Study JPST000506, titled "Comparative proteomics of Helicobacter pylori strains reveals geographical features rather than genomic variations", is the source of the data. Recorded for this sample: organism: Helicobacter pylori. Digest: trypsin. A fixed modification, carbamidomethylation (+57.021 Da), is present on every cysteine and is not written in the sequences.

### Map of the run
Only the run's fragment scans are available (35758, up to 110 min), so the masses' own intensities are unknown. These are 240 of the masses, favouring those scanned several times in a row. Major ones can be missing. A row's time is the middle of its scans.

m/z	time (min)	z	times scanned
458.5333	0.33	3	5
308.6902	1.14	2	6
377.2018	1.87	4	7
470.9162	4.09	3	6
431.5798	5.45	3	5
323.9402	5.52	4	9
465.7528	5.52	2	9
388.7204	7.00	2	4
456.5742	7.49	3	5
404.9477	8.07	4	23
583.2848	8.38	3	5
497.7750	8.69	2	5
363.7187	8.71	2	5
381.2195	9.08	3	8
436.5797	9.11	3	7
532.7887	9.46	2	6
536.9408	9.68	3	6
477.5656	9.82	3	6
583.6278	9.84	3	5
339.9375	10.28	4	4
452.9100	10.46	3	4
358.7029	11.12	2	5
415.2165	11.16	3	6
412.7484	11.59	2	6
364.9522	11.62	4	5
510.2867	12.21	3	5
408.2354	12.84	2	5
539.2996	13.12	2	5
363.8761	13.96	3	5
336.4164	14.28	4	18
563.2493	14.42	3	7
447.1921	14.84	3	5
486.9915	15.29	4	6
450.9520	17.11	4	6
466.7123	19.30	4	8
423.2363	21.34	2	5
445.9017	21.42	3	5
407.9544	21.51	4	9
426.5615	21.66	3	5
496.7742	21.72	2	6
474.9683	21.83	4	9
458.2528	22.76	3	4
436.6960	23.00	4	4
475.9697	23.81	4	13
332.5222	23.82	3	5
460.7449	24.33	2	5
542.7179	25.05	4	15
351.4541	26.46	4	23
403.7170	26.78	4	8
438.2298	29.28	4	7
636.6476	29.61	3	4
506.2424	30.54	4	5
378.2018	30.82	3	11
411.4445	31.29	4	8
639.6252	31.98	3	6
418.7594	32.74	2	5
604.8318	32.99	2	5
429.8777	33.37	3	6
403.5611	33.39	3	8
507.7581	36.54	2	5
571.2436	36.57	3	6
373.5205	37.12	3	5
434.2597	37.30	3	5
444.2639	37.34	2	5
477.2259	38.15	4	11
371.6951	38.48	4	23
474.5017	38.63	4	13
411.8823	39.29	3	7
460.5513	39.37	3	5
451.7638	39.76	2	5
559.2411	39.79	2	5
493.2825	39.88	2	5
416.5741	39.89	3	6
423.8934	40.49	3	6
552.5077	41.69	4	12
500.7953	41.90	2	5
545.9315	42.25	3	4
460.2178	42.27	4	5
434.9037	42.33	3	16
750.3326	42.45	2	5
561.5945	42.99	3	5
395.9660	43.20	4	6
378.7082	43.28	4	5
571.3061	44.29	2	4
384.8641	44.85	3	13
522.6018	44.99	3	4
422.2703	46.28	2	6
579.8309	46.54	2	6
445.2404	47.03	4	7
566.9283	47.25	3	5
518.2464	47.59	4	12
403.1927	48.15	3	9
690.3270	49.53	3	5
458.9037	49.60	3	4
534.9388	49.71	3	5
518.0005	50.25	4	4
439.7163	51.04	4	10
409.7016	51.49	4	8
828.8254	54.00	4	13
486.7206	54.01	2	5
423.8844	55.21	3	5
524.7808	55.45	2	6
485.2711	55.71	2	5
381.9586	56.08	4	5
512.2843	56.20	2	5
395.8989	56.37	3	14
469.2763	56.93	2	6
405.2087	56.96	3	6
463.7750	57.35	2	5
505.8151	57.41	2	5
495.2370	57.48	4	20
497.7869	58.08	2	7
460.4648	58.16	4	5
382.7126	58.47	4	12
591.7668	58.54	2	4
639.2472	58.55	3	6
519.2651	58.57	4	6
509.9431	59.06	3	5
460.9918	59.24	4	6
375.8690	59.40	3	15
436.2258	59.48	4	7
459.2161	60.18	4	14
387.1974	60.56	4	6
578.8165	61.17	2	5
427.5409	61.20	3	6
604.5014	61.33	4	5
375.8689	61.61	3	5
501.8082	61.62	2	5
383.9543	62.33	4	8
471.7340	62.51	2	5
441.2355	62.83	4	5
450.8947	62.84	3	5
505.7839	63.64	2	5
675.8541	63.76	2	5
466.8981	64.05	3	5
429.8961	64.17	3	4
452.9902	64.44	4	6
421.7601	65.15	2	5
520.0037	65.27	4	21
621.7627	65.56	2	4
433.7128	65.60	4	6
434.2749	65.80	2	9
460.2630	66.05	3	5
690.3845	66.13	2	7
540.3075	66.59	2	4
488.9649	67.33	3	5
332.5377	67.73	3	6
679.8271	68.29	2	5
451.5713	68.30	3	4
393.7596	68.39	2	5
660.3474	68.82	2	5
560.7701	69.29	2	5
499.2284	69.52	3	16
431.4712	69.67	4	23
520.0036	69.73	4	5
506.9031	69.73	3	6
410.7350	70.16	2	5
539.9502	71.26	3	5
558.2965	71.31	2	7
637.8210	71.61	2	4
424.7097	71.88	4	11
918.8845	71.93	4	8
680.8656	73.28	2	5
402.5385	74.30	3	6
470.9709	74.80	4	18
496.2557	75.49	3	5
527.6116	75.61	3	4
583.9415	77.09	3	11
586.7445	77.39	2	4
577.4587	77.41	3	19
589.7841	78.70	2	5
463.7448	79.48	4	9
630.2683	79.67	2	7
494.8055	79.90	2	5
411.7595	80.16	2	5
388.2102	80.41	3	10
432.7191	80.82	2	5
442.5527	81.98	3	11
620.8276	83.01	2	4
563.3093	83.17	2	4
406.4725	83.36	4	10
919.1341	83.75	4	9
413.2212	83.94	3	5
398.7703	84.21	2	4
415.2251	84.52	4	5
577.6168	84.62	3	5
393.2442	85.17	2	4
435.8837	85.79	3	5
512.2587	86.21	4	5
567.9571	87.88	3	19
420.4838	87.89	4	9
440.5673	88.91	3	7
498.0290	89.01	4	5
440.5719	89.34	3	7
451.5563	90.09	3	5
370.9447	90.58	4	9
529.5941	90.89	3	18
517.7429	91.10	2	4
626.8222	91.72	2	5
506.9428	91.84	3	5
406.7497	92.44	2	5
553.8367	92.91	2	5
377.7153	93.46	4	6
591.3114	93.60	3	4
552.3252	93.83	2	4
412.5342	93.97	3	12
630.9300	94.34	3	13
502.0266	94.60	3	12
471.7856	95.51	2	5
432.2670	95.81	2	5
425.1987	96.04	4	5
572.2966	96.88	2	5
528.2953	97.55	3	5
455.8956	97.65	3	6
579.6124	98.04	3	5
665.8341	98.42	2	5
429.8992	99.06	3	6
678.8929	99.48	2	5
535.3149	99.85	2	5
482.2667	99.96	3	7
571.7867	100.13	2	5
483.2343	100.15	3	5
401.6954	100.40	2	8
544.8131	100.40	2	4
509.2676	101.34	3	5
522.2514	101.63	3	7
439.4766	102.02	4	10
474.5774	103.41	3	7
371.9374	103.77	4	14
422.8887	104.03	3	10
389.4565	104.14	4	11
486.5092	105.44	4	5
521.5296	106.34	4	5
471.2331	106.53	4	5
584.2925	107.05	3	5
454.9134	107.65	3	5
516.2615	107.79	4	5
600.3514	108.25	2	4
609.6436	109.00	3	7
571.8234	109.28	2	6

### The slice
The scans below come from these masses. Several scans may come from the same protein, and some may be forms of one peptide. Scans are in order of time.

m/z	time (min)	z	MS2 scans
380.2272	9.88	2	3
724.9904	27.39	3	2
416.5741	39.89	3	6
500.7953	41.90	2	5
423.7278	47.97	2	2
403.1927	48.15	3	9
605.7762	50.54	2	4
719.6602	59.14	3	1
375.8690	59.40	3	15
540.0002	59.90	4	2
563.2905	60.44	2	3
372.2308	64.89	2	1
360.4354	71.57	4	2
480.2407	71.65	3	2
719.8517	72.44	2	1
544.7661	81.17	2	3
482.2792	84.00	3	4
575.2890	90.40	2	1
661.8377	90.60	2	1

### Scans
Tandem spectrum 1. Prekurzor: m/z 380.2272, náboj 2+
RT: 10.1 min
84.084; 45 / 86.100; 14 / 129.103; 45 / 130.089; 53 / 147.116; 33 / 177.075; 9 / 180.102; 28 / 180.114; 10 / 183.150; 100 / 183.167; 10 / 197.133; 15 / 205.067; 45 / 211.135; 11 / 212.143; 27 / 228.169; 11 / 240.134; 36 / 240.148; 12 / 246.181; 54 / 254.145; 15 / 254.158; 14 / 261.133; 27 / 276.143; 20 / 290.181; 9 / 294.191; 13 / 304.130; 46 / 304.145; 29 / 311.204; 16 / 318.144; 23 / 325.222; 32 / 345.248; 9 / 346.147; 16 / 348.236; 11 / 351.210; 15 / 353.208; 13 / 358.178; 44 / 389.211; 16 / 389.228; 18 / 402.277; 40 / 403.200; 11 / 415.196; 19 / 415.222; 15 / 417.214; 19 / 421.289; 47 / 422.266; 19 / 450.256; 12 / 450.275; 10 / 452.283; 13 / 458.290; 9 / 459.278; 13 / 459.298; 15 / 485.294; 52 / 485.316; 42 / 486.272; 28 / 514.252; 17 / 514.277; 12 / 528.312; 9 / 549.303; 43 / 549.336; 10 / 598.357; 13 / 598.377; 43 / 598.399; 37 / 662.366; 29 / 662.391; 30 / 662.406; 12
Match: PLM(ox)GVVK
Estimated confidence: confident, 99%
Alternative assignments: none close
Source protein: Co-chaperonin GroES (groES, P0A0R3)
Matched peaks: 183.150 [a2], 246.181 [y2], 304.130 [internal M(ox)GV], 129.103 [y1-H2O], 358.178 [b3], 549.303 [y5], 402.277 [y4], 662.391 [y6], 486.272 [a5], 415.196 [b4], 417.214 [internal LM(ox)GV], 514.277 [b5], 228.169 [y2-H2O], 403.200 [internal M(ox)GVV], 549.336 [b6-CH4SO], 345.248 [y3]

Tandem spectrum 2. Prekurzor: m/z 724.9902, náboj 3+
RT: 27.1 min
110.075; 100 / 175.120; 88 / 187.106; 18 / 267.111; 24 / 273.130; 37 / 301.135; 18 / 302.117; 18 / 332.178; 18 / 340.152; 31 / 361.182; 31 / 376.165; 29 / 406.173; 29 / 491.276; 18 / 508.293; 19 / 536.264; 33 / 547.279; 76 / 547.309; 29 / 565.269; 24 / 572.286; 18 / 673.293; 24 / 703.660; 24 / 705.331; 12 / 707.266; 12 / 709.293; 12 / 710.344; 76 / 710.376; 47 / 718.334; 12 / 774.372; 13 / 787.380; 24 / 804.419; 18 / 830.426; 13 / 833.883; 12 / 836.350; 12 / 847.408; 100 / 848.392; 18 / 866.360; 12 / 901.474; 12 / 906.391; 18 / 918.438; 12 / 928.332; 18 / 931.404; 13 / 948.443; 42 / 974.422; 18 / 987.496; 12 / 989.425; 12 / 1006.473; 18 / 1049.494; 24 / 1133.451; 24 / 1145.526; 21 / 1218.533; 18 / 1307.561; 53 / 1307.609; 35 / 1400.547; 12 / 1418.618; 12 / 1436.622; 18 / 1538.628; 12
Match: PGM(ox)GQLHEGSNTTHYSVADR
Estimated confidence: fairly confident, 95%
Alternative assignments: none close
Source protein: Glutathione hydrolase proenzyme (BIZ48_07095, A0A1Q9JC25)
Matched peaks: 847.408 [y7], 175.120 [y1], 547.279 [y5], 710.344 [y6], 948.443 [y8], 1307.609 [y12], 361.182 [y3], 1049.494 [y9], 703.660 [prec-CH4SO(3+)], 1145.526 [y10-H2O], 906.391 [b9-NH3], 1436.622 [y13], 302.117 [b3], 1418.618 [y13-H2O]

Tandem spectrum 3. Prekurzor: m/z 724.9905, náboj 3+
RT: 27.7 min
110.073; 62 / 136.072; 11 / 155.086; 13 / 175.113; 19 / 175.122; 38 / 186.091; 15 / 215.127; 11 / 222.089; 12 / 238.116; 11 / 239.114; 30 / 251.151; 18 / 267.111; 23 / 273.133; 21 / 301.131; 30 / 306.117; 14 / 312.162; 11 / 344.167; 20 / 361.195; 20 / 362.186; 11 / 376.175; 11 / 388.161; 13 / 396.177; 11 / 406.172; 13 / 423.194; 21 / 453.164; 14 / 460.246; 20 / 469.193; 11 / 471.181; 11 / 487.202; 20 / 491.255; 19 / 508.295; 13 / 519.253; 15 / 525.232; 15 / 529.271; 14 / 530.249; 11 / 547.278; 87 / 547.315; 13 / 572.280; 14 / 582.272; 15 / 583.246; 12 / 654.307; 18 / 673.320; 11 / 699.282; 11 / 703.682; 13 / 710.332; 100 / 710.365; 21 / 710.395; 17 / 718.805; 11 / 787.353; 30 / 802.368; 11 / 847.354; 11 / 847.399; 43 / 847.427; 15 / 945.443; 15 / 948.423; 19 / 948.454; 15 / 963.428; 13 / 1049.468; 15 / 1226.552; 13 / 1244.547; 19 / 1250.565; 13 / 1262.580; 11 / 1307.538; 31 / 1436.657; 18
The same precursor as scan 2. Recurring here: scan 2's y1, y5, y7 and y8.
Match: PGM(ox)GQLHEGSNTTHYSVADR
Estimated confidence: fairly confident, 95%
Alternative assignments: none close
Source protein: Glutathione hydrolase proenzyme (BIZ48_07095, A0A1Q9JC25)
Matched peaks: 547.278 [y5], 110.073 [immonium H], 847.399 [y7], 175.122 [y1], 787.353 [y14(2+)], 460.246 [y4], 487.202 [b5], 1436.657 [y13], 654.307 [y12(2+)], 582.272 [y10(2+)], 948.454 [y8], 529.271 [y5-H2O], 388.161 [internal HYS], 1250.565 [y11], 583.246 [b6-NH3], 1262.580 [b13-CH4SO], 469.193 [b5-H2O], 530.249 [y5-NH3]

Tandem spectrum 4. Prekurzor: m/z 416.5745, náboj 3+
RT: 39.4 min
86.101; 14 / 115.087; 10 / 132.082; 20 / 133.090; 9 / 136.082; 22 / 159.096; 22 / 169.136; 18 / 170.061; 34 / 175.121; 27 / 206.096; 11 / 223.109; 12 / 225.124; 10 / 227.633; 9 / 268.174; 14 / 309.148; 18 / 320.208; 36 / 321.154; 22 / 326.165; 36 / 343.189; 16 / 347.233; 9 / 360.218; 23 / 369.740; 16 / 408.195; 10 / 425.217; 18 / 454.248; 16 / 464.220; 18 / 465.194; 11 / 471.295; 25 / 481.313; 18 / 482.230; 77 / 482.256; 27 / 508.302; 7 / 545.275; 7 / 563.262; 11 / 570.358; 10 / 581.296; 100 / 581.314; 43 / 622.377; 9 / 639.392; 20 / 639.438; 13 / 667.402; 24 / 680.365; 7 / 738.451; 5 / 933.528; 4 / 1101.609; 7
Match: WRKPVVGSYR
Estimated confidence: confident, 99%
Alternative assignments: none close
Source protein: Glutathione hydrolase proenzyme (BIZ48_07095, A0A1Q9JC25)
Matched peaks: 581.296 [y5], 482.230 [y4], 326.165 [b2-NH3], 175.121 [y1], 667.402 [b5], 321.154 [y2-NH3], 425.217 [y3], 464.220 [y4-H2O], 343.189 [b2], 454.248 [b3-NH3], 408.195 [y3-NH3], 227.633 [b3-NH3(2+)], 680.365 [y6]

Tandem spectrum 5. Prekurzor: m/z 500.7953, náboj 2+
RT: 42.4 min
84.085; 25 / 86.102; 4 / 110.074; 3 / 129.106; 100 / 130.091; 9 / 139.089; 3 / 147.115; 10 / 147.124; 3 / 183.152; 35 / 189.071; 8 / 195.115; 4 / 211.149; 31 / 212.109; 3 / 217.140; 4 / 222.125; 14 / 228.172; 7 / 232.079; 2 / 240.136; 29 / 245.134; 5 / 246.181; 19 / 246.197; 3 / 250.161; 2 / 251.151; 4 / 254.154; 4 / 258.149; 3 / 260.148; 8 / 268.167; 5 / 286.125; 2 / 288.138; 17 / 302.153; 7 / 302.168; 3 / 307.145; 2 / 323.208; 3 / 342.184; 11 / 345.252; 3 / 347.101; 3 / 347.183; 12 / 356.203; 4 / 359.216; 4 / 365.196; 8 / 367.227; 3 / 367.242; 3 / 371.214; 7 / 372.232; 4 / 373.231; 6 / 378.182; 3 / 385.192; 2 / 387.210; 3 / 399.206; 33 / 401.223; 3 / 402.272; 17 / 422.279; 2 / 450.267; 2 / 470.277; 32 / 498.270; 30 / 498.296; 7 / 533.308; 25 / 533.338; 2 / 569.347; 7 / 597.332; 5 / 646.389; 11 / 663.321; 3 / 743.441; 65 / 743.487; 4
Relative to scan 1, this peptide measures about 241.14 Da heavier. Recurring here: scan 1's y2, y3 and y4.
Match: EKPLMGVVK
Estimated confidence: confident, 99%
Alternative assignments: none close
Source protein: Co-chaperonin GroES (groES, P0A0R3)
Matched peaks: 743.441 [y7], 399.206 [internal PLMG], 240.136 [b2-H2O], 533.308 [y5], 246.181 [y2], 288.138 [internal MGV], 402.272 [y4], 646.389 [y6], 342.184 [internal PLM], 147.115 [y1], 302.153 [internal LMG], 228.172 [y2-H2O], 372.232 [y7(2+)], 401.223 [internal LMGV], 387.210 [internal MGVV], 258.149 [b2], 345.252 [y3], 450.267 [b4-H2O]

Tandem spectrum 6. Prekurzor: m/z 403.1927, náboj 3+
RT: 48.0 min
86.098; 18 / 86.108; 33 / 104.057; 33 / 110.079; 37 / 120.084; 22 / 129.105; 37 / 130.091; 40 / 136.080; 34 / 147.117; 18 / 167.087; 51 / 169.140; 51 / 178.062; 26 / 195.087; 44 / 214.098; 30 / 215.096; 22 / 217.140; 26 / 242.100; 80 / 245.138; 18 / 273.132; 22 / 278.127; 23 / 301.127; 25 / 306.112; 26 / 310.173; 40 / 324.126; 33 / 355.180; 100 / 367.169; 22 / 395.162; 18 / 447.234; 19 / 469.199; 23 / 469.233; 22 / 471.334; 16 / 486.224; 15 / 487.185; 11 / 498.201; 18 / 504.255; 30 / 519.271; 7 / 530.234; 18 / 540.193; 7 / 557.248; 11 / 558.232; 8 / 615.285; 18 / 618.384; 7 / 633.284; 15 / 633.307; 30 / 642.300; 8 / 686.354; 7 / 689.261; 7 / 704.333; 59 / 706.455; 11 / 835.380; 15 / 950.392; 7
Match: QMLMAEGHYK
Estimated confidence: confident, 99%
Alternative assignments: none close
Source protein: SurA protein (F7218_06680, A0A7K1P1R7)
Matched peaks: 355.180 [b3-H2O], 242.100 [b2-H2O], 704.333 [y6], 310.173 [y2], 504.255 [y4], 633.307 [y5], 447.234 [y3], 86.098 [immonium L/I], 615.285 [y5-H2O], 486.224 [b4-H2O], 835.380 [y7], 557.248 [b5-H2O], 558.232 [b5-NH3]

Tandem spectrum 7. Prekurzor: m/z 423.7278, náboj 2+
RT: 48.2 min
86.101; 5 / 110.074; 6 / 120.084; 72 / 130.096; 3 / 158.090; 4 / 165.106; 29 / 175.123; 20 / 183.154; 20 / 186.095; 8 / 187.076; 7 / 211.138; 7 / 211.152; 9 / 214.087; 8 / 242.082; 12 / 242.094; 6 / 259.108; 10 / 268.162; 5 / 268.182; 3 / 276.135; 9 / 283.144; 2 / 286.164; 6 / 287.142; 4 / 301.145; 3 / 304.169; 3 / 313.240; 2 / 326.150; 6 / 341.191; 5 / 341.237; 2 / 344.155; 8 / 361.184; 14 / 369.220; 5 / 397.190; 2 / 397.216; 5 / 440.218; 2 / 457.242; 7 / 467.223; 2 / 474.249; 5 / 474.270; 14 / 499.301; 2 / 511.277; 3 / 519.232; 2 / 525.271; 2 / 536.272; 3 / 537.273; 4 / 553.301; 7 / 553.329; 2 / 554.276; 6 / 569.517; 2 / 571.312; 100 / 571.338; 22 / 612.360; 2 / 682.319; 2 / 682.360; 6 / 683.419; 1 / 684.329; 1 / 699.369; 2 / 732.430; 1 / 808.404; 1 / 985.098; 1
Match: FQPLGER
Estimated confidence: confident, 98%
Alternative assignments: none close
Source protein: Co-chaperonin GroES (groES, P0A0R3)
Matched peaks: 571.312 [y5], 361.184 [y3], 474.270 [y4], 259.108 [b2-NH3], 276.135 [b2], 344.155 [y3-NH3], 457.242 [y4-NH3], 553.301 [y5-H2O], 682.360 [y6-NH3], 286.164 [y5(2+)], 341.191 [y6-H2O(2+)], 158.090 [y1-NH3], 699.369 [y6]

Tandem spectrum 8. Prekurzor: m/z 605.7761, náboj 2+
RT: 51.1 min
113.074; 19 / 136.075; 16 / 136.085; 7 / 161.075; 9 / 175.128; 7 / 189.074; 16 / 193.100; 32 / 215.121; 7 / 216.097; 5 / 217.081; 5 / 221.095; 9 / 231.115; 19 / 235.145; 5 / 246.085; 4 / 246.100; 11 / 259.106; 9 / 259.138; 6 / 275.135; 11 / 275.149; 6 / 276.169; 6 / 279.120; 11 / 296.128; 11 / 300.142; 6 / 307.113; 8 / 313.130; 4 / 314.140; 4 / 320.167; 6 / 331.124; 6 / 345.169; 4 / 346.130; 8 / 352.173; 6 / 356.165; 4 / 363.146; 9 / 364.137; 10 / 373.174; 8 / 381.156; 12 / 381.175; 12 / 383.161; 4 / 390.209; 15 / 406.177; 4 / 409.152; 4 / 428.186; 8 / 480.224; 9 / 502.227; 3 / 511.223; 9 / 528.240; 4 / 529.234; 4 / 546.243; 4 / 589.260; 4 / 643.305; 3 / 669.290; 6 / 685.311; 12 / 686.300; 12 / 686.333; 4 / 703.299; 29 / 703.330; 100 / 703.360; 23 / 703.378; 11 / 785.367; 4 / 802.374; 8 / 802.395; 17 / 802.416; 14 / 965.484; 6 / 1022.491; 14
Match: GMGYVPSENTR
Estimated confidence: confident, 99%
Alternative assignments: none close
Source protein: DNA-directed RNA polymerase subunit alpha (rpoA, Q9ZJT5)
Matched peaks: 703.330 [y6], 802.395 [y7], 136.075 [immonium Y], 390.209 [y3], 1022.491 [y9], 686.300 [y6-NH3], 381.156 [a4], 161.075 [a2], 276.169 [y2], 259.138 [y2-NH3], 331.124 [internal SEN], 352.173 [y6(2+)], 965.484 [y8], 785.367 [y7-NH3], 409.152 [b4], 589.260 [y5-NH3], 502.227 [y4-NH3]

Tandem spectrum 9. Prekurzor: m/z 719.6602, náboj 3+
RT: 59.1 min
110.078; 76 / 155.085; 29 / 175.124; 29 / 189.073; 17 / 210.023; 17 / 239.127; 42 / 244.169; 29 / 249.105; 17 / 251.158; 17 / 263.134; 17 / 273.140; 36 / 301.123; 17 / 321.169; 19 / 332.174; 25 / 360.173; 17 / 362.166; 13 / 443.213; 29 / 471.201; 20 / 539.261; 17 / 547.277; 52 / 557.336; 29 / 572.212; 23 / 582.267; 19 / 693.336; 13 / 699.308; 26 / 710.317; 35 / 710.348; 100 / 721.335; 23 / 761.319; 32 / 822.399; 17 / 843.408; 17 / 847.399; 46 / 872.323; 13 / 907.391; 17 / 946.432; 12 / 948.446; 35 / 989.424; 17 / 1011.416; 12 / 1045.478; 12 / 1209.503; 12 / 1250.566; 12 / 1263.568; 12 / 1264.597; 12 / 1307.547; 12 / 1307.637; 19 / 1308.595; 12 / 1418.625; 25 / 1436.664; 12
Compared with scan 2, this peptide measures about 15.99 Da lighter. Shared peaks include scan 2's y5, y6, y7 and y8.
Match: PGMGQLHEGSNTTHYSVADR
Estimated confidence: fairly confident, 90%
Alternative assignments: none close
Source protein: Glutathione hydrolase proenzyme (BIZ48_07095, A0A1Q9JC25)
Matched peaks: 710.348 [y6], 547.277 [y5], 847.399 [y7], 710.317 [y13-NH3(2+)], 948.446 [y8], 443.213 [y4-NH3], 1418.625 [y13-H2O], 721.335 [b7], 471.201 [b5], 582.267 [y10(2+)], 907.391 [b9], 1209.503 [b12], 1250.566 [y11], 1436.664 [y13]

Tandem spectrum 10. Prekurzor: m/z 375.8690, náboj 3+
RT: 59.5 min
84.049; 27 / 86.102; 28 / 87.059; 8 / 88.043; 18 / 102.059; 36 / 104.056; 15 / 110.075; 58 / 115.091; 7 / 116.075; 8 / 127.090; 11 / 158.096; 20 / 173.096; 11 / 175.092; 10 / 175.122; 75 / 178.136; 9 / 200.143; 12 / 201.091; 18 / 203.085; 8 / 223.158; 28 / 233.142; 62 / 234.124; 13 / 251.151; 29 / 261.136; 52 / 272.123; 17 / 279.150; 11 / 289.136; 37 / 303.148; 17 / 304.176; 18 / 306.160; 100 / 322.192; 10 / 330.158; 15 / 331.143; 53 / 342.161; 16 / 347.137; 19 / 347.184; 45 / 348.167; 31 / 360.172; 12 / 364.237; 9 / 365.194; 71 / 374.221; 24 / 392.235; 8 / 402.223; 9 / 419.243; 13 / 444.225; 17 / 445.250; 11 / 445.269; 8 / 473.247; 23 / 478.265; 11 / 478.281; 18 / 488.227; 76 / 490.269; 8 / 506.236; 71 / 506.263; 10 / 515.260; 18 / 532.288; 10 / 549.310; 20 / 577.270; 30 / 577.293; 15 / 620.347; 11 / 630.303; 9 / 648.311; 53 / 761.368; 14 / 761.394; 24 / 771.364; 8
Match: NIHIAAEAMR
Estimated confidence: confident, 99%
Alternative assignments: none close
Source protein: Glutathione hydrolase proenzyme (BIZ48_07095, A0A1Q9JC25)
Matched peaks: 306.160 [y2], 488.227 [y4-H2O], 175.122 [y1], 506.236 [y4], 365.194 [b3], 648.311 [y6], 347.184 [b3-H2O], 289.136 [y5(2+)], 348.167 [b3-NH3], 577.270 [y5], 251.151 [internal IH], 761.394 [y7], 549.310 [b5], 478.281 [b4], 272.123 [internal AAE], 360.172 [y3-NH3], 200.143 [a2], 620.347 [b6], 532.288 [b5-NH3], 630.303 [y6-H2O], 203.085 [internal AM]

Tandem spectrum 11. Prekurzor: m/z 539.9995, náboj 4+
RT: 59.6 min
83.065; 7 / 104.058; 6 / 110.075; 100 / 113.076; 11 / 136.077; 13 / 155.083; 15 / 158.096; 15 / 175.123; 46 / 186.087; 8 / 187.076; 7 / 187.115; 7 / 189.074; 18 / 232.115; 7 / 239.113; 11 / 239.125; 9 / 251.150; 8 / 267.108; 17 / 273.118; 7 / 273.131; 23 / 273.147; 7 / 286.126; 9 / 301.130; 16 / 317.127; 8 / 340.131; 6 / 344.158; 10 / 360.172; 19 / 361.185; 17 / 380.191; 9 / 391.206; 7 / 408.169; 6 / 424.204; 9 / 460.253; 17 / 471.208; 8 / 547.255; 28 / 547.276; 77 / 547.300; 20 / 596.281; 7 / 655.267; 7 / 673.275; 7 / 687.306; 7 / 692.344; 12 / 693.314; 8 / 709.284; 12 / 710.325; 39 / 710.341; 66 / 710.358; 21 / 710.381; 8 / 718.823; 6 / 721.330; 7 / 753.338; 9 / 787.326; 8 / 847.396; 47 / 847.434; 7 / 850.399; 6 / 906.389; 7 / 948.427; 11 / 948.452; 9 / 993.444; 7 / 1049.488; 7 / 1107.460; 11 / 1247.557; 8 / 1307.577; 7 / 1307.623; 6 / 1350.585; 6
Same neutral mass as scan 9, at another charge. Recurring here: that scan's b5, y5, y6, y7 and y8.
Match: PGMGQLHEGSNTTHYSVADR
Estimated confidence: confident, 99%
Alternative assignments: none close
Source protein: Glutathione hydrolase proenzyme (BIZ48_07095, A0A1Q9JC25)
Matched peaks: 547.276 [y5], 710.341 [y6], 847.396 [y7], 460.253 [y4], 361.185 [y3], 155.083 [b2], 136.077 [immonium Y], 692.344 [y6-H2O], 344.158 [y3-NH3], 380.191 [internal LHE], 948.452 [y8], 424.204 [y7(2+)], 286.126 [b3], 693.314 [y6-NH3], 317.127 [internal MGQ], 471.208 [b5], 273.118 [y2-NH3], 1307.577 [y12], 993.444 [y18-NH3(2+)], 687.306 [y19(3+)], 1049.488 [y9], 718.823 [y13(2+)], 850.399 [b8]

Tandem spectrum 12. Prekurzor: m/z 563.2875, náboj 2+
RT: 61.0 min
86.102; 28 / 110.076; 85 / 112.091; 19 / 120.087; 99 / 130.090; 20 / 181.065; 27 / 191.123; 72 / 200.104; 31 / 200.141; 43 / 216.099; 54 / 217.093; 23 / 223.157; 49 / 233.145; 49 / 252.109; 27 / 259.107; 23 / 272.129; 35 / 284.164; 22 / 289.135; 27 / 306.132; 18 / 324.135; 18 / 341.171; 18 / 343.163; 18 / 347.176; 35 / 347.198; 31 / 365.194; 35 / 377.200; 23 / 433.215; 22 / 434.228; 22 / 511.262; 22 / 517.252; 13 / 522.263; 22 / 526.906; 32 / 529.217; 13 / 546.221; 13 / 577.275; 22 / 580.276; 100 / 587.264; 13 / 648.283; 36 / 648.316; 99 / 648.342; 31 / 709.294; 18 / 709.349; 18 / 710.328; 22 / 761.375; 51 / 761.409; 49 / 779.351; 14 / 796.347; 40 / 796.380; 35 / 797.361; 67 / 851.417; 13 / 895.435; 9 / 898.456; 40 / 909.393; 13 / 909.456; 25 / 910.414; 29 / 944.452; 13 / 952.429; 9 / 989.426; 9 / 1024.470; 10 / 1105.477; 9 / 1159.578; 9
Same neutral mass as scan 10, in a different charge state, but 2 min later. Shared peaks include scan 10's b3, y5, y6 and y7.
Match: NIHIAAEAMR
Estimated confidence: confident, 98%
Alternative assignments: none close
Source protein: Glutathione hydrolase proenzyme (BIZ48_07095, A0A1Q9JC25)
Matched peaks: 648.316 [y6], 761.409 [y7], 200.141 [a2], 898.456 [y8], 347.176 [b3-H2O], 365.194 [b3], 289.135 [y2-NH3], 377.200 [y3], 577.275 [y5]

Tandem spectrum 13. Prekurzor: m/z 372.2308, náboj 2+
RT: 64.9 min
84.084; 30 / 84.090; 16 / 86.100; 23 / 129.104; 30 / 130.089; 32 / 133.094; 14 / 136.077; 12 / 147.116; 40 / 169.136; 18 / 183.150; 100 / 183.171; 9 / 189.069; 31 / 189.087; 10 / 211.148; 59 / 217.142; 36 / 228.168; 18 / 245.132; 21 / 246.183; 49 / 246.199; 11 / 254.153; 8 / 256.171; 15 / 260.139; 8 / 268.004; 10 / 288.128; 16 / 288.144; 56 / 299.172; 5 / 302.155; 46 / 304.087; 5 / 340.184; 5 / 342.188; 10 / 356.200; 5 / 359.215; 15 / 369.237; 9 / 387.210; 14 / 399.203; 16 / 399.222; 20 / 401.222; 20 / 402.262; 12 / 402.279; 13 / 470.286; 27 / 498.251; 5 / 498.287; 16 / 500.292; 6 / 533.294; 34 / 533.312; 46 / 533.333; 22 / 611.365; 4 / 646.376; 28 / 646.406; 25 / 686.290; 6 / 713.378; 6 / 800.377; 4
Relative to scan 1, the neutral mass is about 15.99 Da lighter. Shared peaks include that scan's y2 and y4. Moved by the same mass: that scan's b3 to 342.188, b4 to 399.203, b5 to 498.287, y5 to 533.312, y6 to 646.406.
Match: PLMGVVK
Estimated confidence: confident, 99%
Alternative assignments: none close
Source protein: Co-chaperonin GroES (groES, P0A0R3)
Matched peaks: 183.150 [a2], 211.148 [b2], 246.183 [y2], 533.312 [y5], 302.155 [internal LMG], 147.116 [y1], 130.089 [y1-NH3], 129.104 [y1-H2O], 470.286 [a5], 646.406 [y6], 86.100 [immonium L/I], 399.203 [b4], 498.287 [b5], 256.171 [internal GVV], 387.210 [internal MGVV], 402.279 [y4], 342.188 [b3]

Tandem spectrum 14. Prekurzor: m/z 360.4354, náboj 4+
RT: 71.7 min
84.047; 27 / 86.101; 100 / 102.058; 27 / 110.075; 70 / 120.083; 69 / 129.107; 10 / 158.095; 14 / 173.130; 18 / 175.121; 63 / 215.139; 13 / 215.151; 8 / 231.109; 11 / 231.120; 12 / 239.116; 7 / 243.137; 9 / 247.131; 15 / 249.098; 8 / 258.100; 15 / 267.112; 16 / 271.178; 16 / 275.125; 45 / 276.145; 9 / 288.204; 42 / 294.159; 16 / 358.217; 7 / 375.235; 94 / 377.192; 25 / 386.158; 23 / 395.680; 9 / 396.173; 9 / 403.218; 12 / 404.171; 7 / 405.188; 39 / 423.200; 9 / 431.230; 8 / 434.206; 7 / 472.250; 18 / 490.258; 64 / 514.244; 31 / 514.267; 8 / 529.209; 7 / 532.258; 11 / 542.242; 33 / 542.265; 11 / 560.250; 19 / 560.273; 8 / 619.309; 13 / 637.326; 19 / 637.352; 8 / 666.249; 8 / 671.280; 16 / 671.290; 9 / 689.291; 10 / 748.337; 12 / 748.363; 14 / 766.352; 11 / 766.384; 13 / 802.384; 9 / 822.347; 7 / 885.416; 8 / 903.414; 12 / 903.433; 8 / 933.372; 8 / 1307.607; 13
Match: IEGVHHEFDSLR
Estimated confidence: confident, 99%
Alternative assignments: none close
Source protein: DNA-directed RNA polymerase subunit alpha (rpoA, Q9ZJT5)
Matched peaks: 375.235 [y3], 120.083 [immonium F], 490.258 [y4], 175.121 [y1], 288.204 [y2], 386.158 [internal HHE-H2O], 637.326 [y5], 472.250 [y4-H2O], 271.178 [y2-NH3], 294.159 [internal GVH], 158.095 [y1-NH3], 748.363 [y6-H2O], 766.384 [y6], 1307.607 [y11-H2O], 619.309 [y5-H2O], 215.139 [a2], 423.200 [internal EGVH], 802.384 [b7], 243.137 [b2], 903.433 [y7], 885.416 [y7-H2O], 404.171 [internal HHE]

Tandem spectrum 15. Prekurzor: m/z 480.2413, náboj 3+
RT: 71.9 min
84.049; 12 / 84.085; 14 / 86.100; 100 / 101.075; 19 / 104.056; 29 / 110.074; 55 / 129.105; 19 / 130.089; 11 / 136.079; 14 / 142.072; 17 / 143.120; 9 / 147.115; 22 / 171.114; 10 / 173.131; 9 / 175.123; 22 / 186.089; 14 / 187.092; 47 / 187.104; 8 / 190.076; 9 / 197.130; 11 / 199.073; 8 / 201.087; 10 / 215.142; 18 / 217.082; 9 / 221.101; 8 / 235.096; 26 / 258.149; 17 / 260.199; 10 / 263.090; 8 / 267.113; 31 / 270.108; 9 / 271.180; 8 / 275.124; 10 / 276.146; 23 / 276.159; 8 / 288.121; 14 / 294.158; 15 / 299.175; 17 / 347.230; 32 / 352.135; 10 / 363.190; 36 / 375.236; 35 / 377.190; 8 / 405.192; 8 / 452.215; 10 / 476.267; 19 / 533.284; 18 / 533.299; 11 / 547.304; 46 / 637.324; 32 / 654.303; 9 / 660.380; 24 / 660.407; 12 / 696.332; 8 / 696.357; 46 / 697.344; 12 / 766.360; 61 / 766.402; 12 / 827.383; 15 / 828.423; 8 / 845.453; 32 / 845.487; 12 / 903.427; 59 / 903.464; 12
The same neutral mass as scan 14, at another charge and at about the same time. Shared peaks include scan 14's y3, y5 and y7.
Match: IEGVHHEFDSLR
Estimated confidence: fairly confident, 90%
Alternative assignments: none close
Source protein: DNA-directed RNA polymerase subunit alpha (rpoA, Q9ZJT5)
Matched peaks: 766.360 [y6], 903.427 [y7], 375.236 [y3], 637.324 [y5], 215.142 [a2], 452.215 [y7(2+)], 654.303 [y11-H2O(2+)], 271.180 [y2-NH3]

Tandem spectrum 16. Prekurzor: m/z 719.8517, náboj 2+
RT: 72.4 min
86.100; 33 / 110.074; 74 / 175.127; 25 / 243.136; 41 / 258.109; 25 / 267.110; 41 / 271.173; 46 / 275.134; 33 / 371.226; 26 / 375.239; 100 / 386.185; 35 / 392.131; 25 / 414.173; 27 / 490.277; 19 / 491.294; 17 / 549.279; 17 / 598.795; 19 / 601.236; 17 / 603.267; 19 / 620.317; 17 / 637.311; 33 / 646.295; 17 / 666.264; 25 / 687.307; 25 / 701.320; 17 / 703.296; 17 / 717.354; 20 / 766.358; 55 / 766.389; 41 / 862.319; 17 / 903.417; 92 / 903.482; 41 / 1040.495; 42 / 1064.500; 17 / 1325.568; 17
Same neutral mass as scan 15, at another charge. Recurring here: scan 15's y3, y6 and y7.
Match: IEGVHHEFDSLR
Estimated confidence: fairly confident, 90%
Alternative assignments: none close
Source protein: DNA-directed RNA polymerase subunit alpha (rpoA, Q9ZJT5)
Matched peaks: 375.239 [y3], 903.417 [y7], 766.358 [y6], 271.173 [y2-NH3], 1040.495 [y8], 243.136 [b2], 598.795 [y10(2+)], 1064.500 [b9]

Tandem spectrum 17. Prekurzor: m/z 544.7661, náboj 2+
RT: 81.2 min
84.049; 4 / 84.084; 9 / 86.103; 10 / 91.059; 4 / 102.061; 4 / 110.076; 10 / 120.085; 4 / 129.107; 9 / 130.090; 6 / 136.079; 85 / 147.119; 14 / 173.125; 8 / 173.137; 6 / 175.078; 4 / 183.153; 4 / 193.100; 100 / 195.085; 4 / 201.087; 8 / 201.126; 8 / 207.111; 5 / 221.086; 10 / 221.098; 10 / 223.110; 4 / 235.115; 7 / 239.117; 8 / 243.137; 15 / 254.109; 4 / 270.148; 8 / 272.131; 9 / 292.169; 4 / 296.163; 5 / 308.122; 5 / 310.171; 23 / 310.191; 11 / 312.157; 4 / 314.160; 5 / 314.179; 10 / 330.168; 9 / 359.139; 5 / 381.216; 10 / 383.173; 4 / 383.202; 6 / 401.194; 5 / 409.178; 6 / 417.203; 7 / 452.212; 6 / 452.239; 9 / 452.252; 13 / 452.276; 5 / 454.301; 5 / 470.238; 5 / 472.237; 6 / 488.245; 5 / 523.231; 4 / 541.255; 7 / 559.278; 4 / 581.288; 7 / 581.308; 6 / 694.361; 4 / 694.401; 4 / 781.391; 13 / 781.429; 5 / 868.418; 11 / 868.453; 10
Match: GYSSLEAAYK
Estimated confidence: confident, 99%
Alternative assignments: none close
Source protein: ABC transporter ATP-binding protein (AM496_04170, A0ABD4B5N0)
Matched peaks: 193.100 [a2], 310.171 [y2], 452.252 [y4], 381.216 [y3], 868.453 [y8], 330.168 [internal SLE], 581.288 [y5], 308.122 [b3], 312.157 [internal SLE-H2O]

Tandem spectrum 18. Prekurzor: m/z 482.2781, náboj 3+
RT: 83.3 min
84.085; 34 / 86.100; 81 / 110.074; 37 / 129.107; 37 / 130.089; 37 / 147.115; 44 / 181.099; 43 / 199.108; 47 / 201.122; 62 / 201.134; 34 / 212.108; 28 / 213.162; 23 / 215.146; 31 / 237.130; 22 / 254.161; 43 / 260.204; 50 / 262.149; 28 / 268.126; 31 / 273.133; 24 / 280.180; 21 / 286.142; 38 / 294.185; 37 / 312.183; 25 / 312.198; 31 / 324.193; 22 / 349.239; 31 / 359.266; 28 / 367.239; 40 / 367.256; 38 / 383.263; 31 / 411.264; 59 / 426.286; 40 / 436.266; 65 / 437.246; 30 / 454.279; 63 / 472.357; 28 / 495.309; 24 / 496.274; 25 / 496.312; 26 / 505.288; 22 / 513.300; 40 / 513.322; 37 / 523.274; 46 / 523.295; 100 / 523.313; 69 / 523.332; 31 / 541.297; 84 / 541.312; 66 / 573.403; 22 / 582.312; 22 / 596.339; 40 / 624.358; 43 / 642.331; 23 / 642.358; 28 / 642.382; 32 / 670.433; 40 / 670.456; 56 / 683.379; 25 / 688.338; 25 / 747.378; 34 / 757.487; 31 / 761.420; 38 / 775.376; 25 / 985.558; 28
Match: RPLSSM(ox)SPTIVLK
Estimated confidence: confident, 99%
Alternative assignments: none close
Source protein: Glutathione hydrolase proenzyme (BIZ48_07095, A0A1Q9JC25)
Matched peaks: 523.295 [b5-H2O], 541.312 [b5], 436.266 [b4-H2O], 454.279 [b4], 411.264 [internal PTIV], 670.456 [y6], 147.115 [y1], 254.161 [b2], 596.339 [y11(2+)], 367.239 [b3], 426.286 [a4], 286.142 [internal SPT], 130.089 [y1-NH3], 757.487 [y7], 349.239 [b3-H2O], 437.246 [b4-NH3], 472.357 [y4], 359.266 [y3], 262.149 [b5-H2O(2+)], 688.338 [b6], 496.274 [y9(2+)], 775.376 [b7], 237.130 [b2-NH3], 573.403 [y5]

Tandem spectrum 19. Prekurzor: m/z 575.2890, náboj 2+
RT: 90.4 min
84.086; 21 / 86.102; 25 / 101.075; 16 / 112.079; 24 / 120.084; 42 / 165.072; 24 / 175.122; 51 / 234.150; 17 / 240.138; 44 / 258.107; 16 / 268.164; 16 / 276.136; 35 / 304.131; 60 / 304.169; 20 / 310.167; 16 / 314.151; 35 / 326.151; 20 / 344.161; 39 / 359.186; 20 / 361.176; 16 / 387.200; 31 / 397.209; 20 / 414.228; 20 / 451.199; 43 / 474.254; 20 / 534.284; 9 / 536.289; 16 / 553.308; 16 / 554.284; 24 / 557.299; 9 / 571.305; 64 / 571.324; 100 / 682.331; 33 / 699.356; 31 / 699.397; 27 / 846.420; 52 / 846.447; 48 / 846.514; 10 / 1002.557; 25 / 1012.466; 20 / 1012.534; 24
Match: M(ox)K(fo)FQPLGER
Estimated confidence: fairly confident, 90%
Alternative assignments: none close
Source protein: Co-chaperonin GroES (groES, P0A0R3)
Matched peaks: 571.324 [y5], 304.131 [b2], 846.420 [b7], 175.122 [y1], 846.447 [y7], 451.199 [b3], 120.084 [immonium F], 344.161 [y3-NH3], 276.136 [a2], 387.200 [b3-CH4SO], 1002.557 [y8], 554.284 [y5-NH3], 397.209 [internal PLGE], 361.176 [y3], 268.164 [internal PLG], 553.308 [y5-H2O]

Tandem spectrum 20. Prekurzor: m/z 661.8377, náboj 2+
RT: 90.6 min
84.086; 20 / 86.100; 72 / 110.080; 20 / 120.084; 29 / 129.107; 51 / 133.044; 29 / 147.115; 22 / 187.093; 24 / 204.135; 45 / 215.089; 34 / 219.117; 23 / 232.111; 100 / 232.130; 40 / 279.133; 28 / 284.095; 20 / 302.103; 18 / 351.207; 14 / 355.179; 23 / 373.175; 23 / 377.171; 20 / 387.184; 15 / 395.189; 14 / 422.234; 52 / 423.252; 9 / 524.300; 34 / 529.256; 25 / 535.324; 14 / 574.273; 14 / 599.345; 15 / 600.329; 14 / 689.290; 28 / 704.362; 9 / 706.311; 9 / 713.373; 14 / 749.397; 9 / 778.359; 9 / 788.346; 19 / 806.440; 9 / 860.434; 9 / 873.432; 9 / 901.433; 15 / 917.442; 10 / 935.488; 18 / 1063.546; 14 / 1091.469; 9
Match: CVKEGDVIAFGK
Estimated confidence: confident, 99%
Alternative assignments: none close
Source protein: Co-chaperonin GroES (groES, P0A0R3)
Matched peaks: 232.111 [a2], 422.234 [y4], 204.135 [y2], 133.044 [a1], 689.290 [b6], 147.115 [y1], 788.346 [b7], 935.488 [y9], 901.433 [b8], 535.324 [y5], 351.207 [y3], 574.273 [b5], 806.440 [y8]

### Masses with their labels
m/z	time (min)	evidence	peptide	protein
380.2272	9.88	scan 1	PLM(ox)GVVK	groES
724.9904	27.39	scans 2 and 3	PGM(ox)GQLHEGSNTTHYSVADR	Glutathione hydrolase proenzyme (A0A1Q9JC25)
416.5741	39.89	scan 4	WRKPVVGSYR	Glutathione hydrolase proenzyme (A0A1Q9JC25)
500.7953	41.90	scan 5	EKPLMGVVK	groES
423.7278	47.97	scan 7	FQPLGER	groES
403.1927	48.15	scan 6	QMLMAEGHYK	SurA protein (A0A7K1P1R7)
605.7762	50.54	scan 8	GMGYVPSENTR	rpoA
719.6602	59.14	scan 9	PGMGQLHEGSNTTHYSVADR	Glutathione hydrolase proenzyme (A0A1Q9JC25)
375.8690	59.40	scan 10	NIHIAAEAMR	Glutathione hydrolase proenzyme (A0A1Q9JC25)
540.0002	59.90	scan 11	PGMGQLHEGSNTTHYSVADR	Glutathione hydrolase proenzyme (A0A1Q9JC25)
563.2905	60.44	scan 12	NIHIAAEAMR	Glutathione hydrolase proenzyme (A0A1Q9JC25)
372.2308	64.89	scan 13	PLMGVVK	groES
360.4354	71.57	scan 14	IEGVHHEFDSLR	rpoA
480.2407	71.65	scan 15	IEGVHHEFDSLR	rpoA
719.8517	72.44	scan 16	IEGVHHEFDSLR	rpoA
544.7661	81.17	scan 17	GYSSLEAAYK	ABC transporter ATP-binding protein (A0ABD4B5N0)
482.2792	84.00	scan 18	RPLSSM(ox)SPTIVLK	Glutathione hydrolase proenzyme (A0A1Q9JC25)
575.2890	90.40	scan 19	M(ox)K(fo)FQPLGER	groES
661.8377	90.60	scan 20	CVKEGDVIAFGK	groES

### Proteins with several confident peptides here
- Scans 1, 5, 7, 13, 19 and 20: 5 peptides of Co-chaperonin GroES (groES, P0A0R3). These scans cover residues 1-9, 33-41 and 53-64 of its 118 residues.
- Scans 2, 3, 4, 9, 10, 11, 12 and 18: 4 peptides of Glutathione hydrolase proenzyme (BIZ48_07095, A0A1Q9JC25). These scans cover residues 263-272, 311-320, 369-388 and 448-460 of its 567 residues.
- Scans 8, 14, 15 and 16: 2 peptides of DNA-directed RNA polymerase subunit alpha (rpoA, Q9ZJT5). These scans cover residues 61-72 and 156-166 of its 344 residues.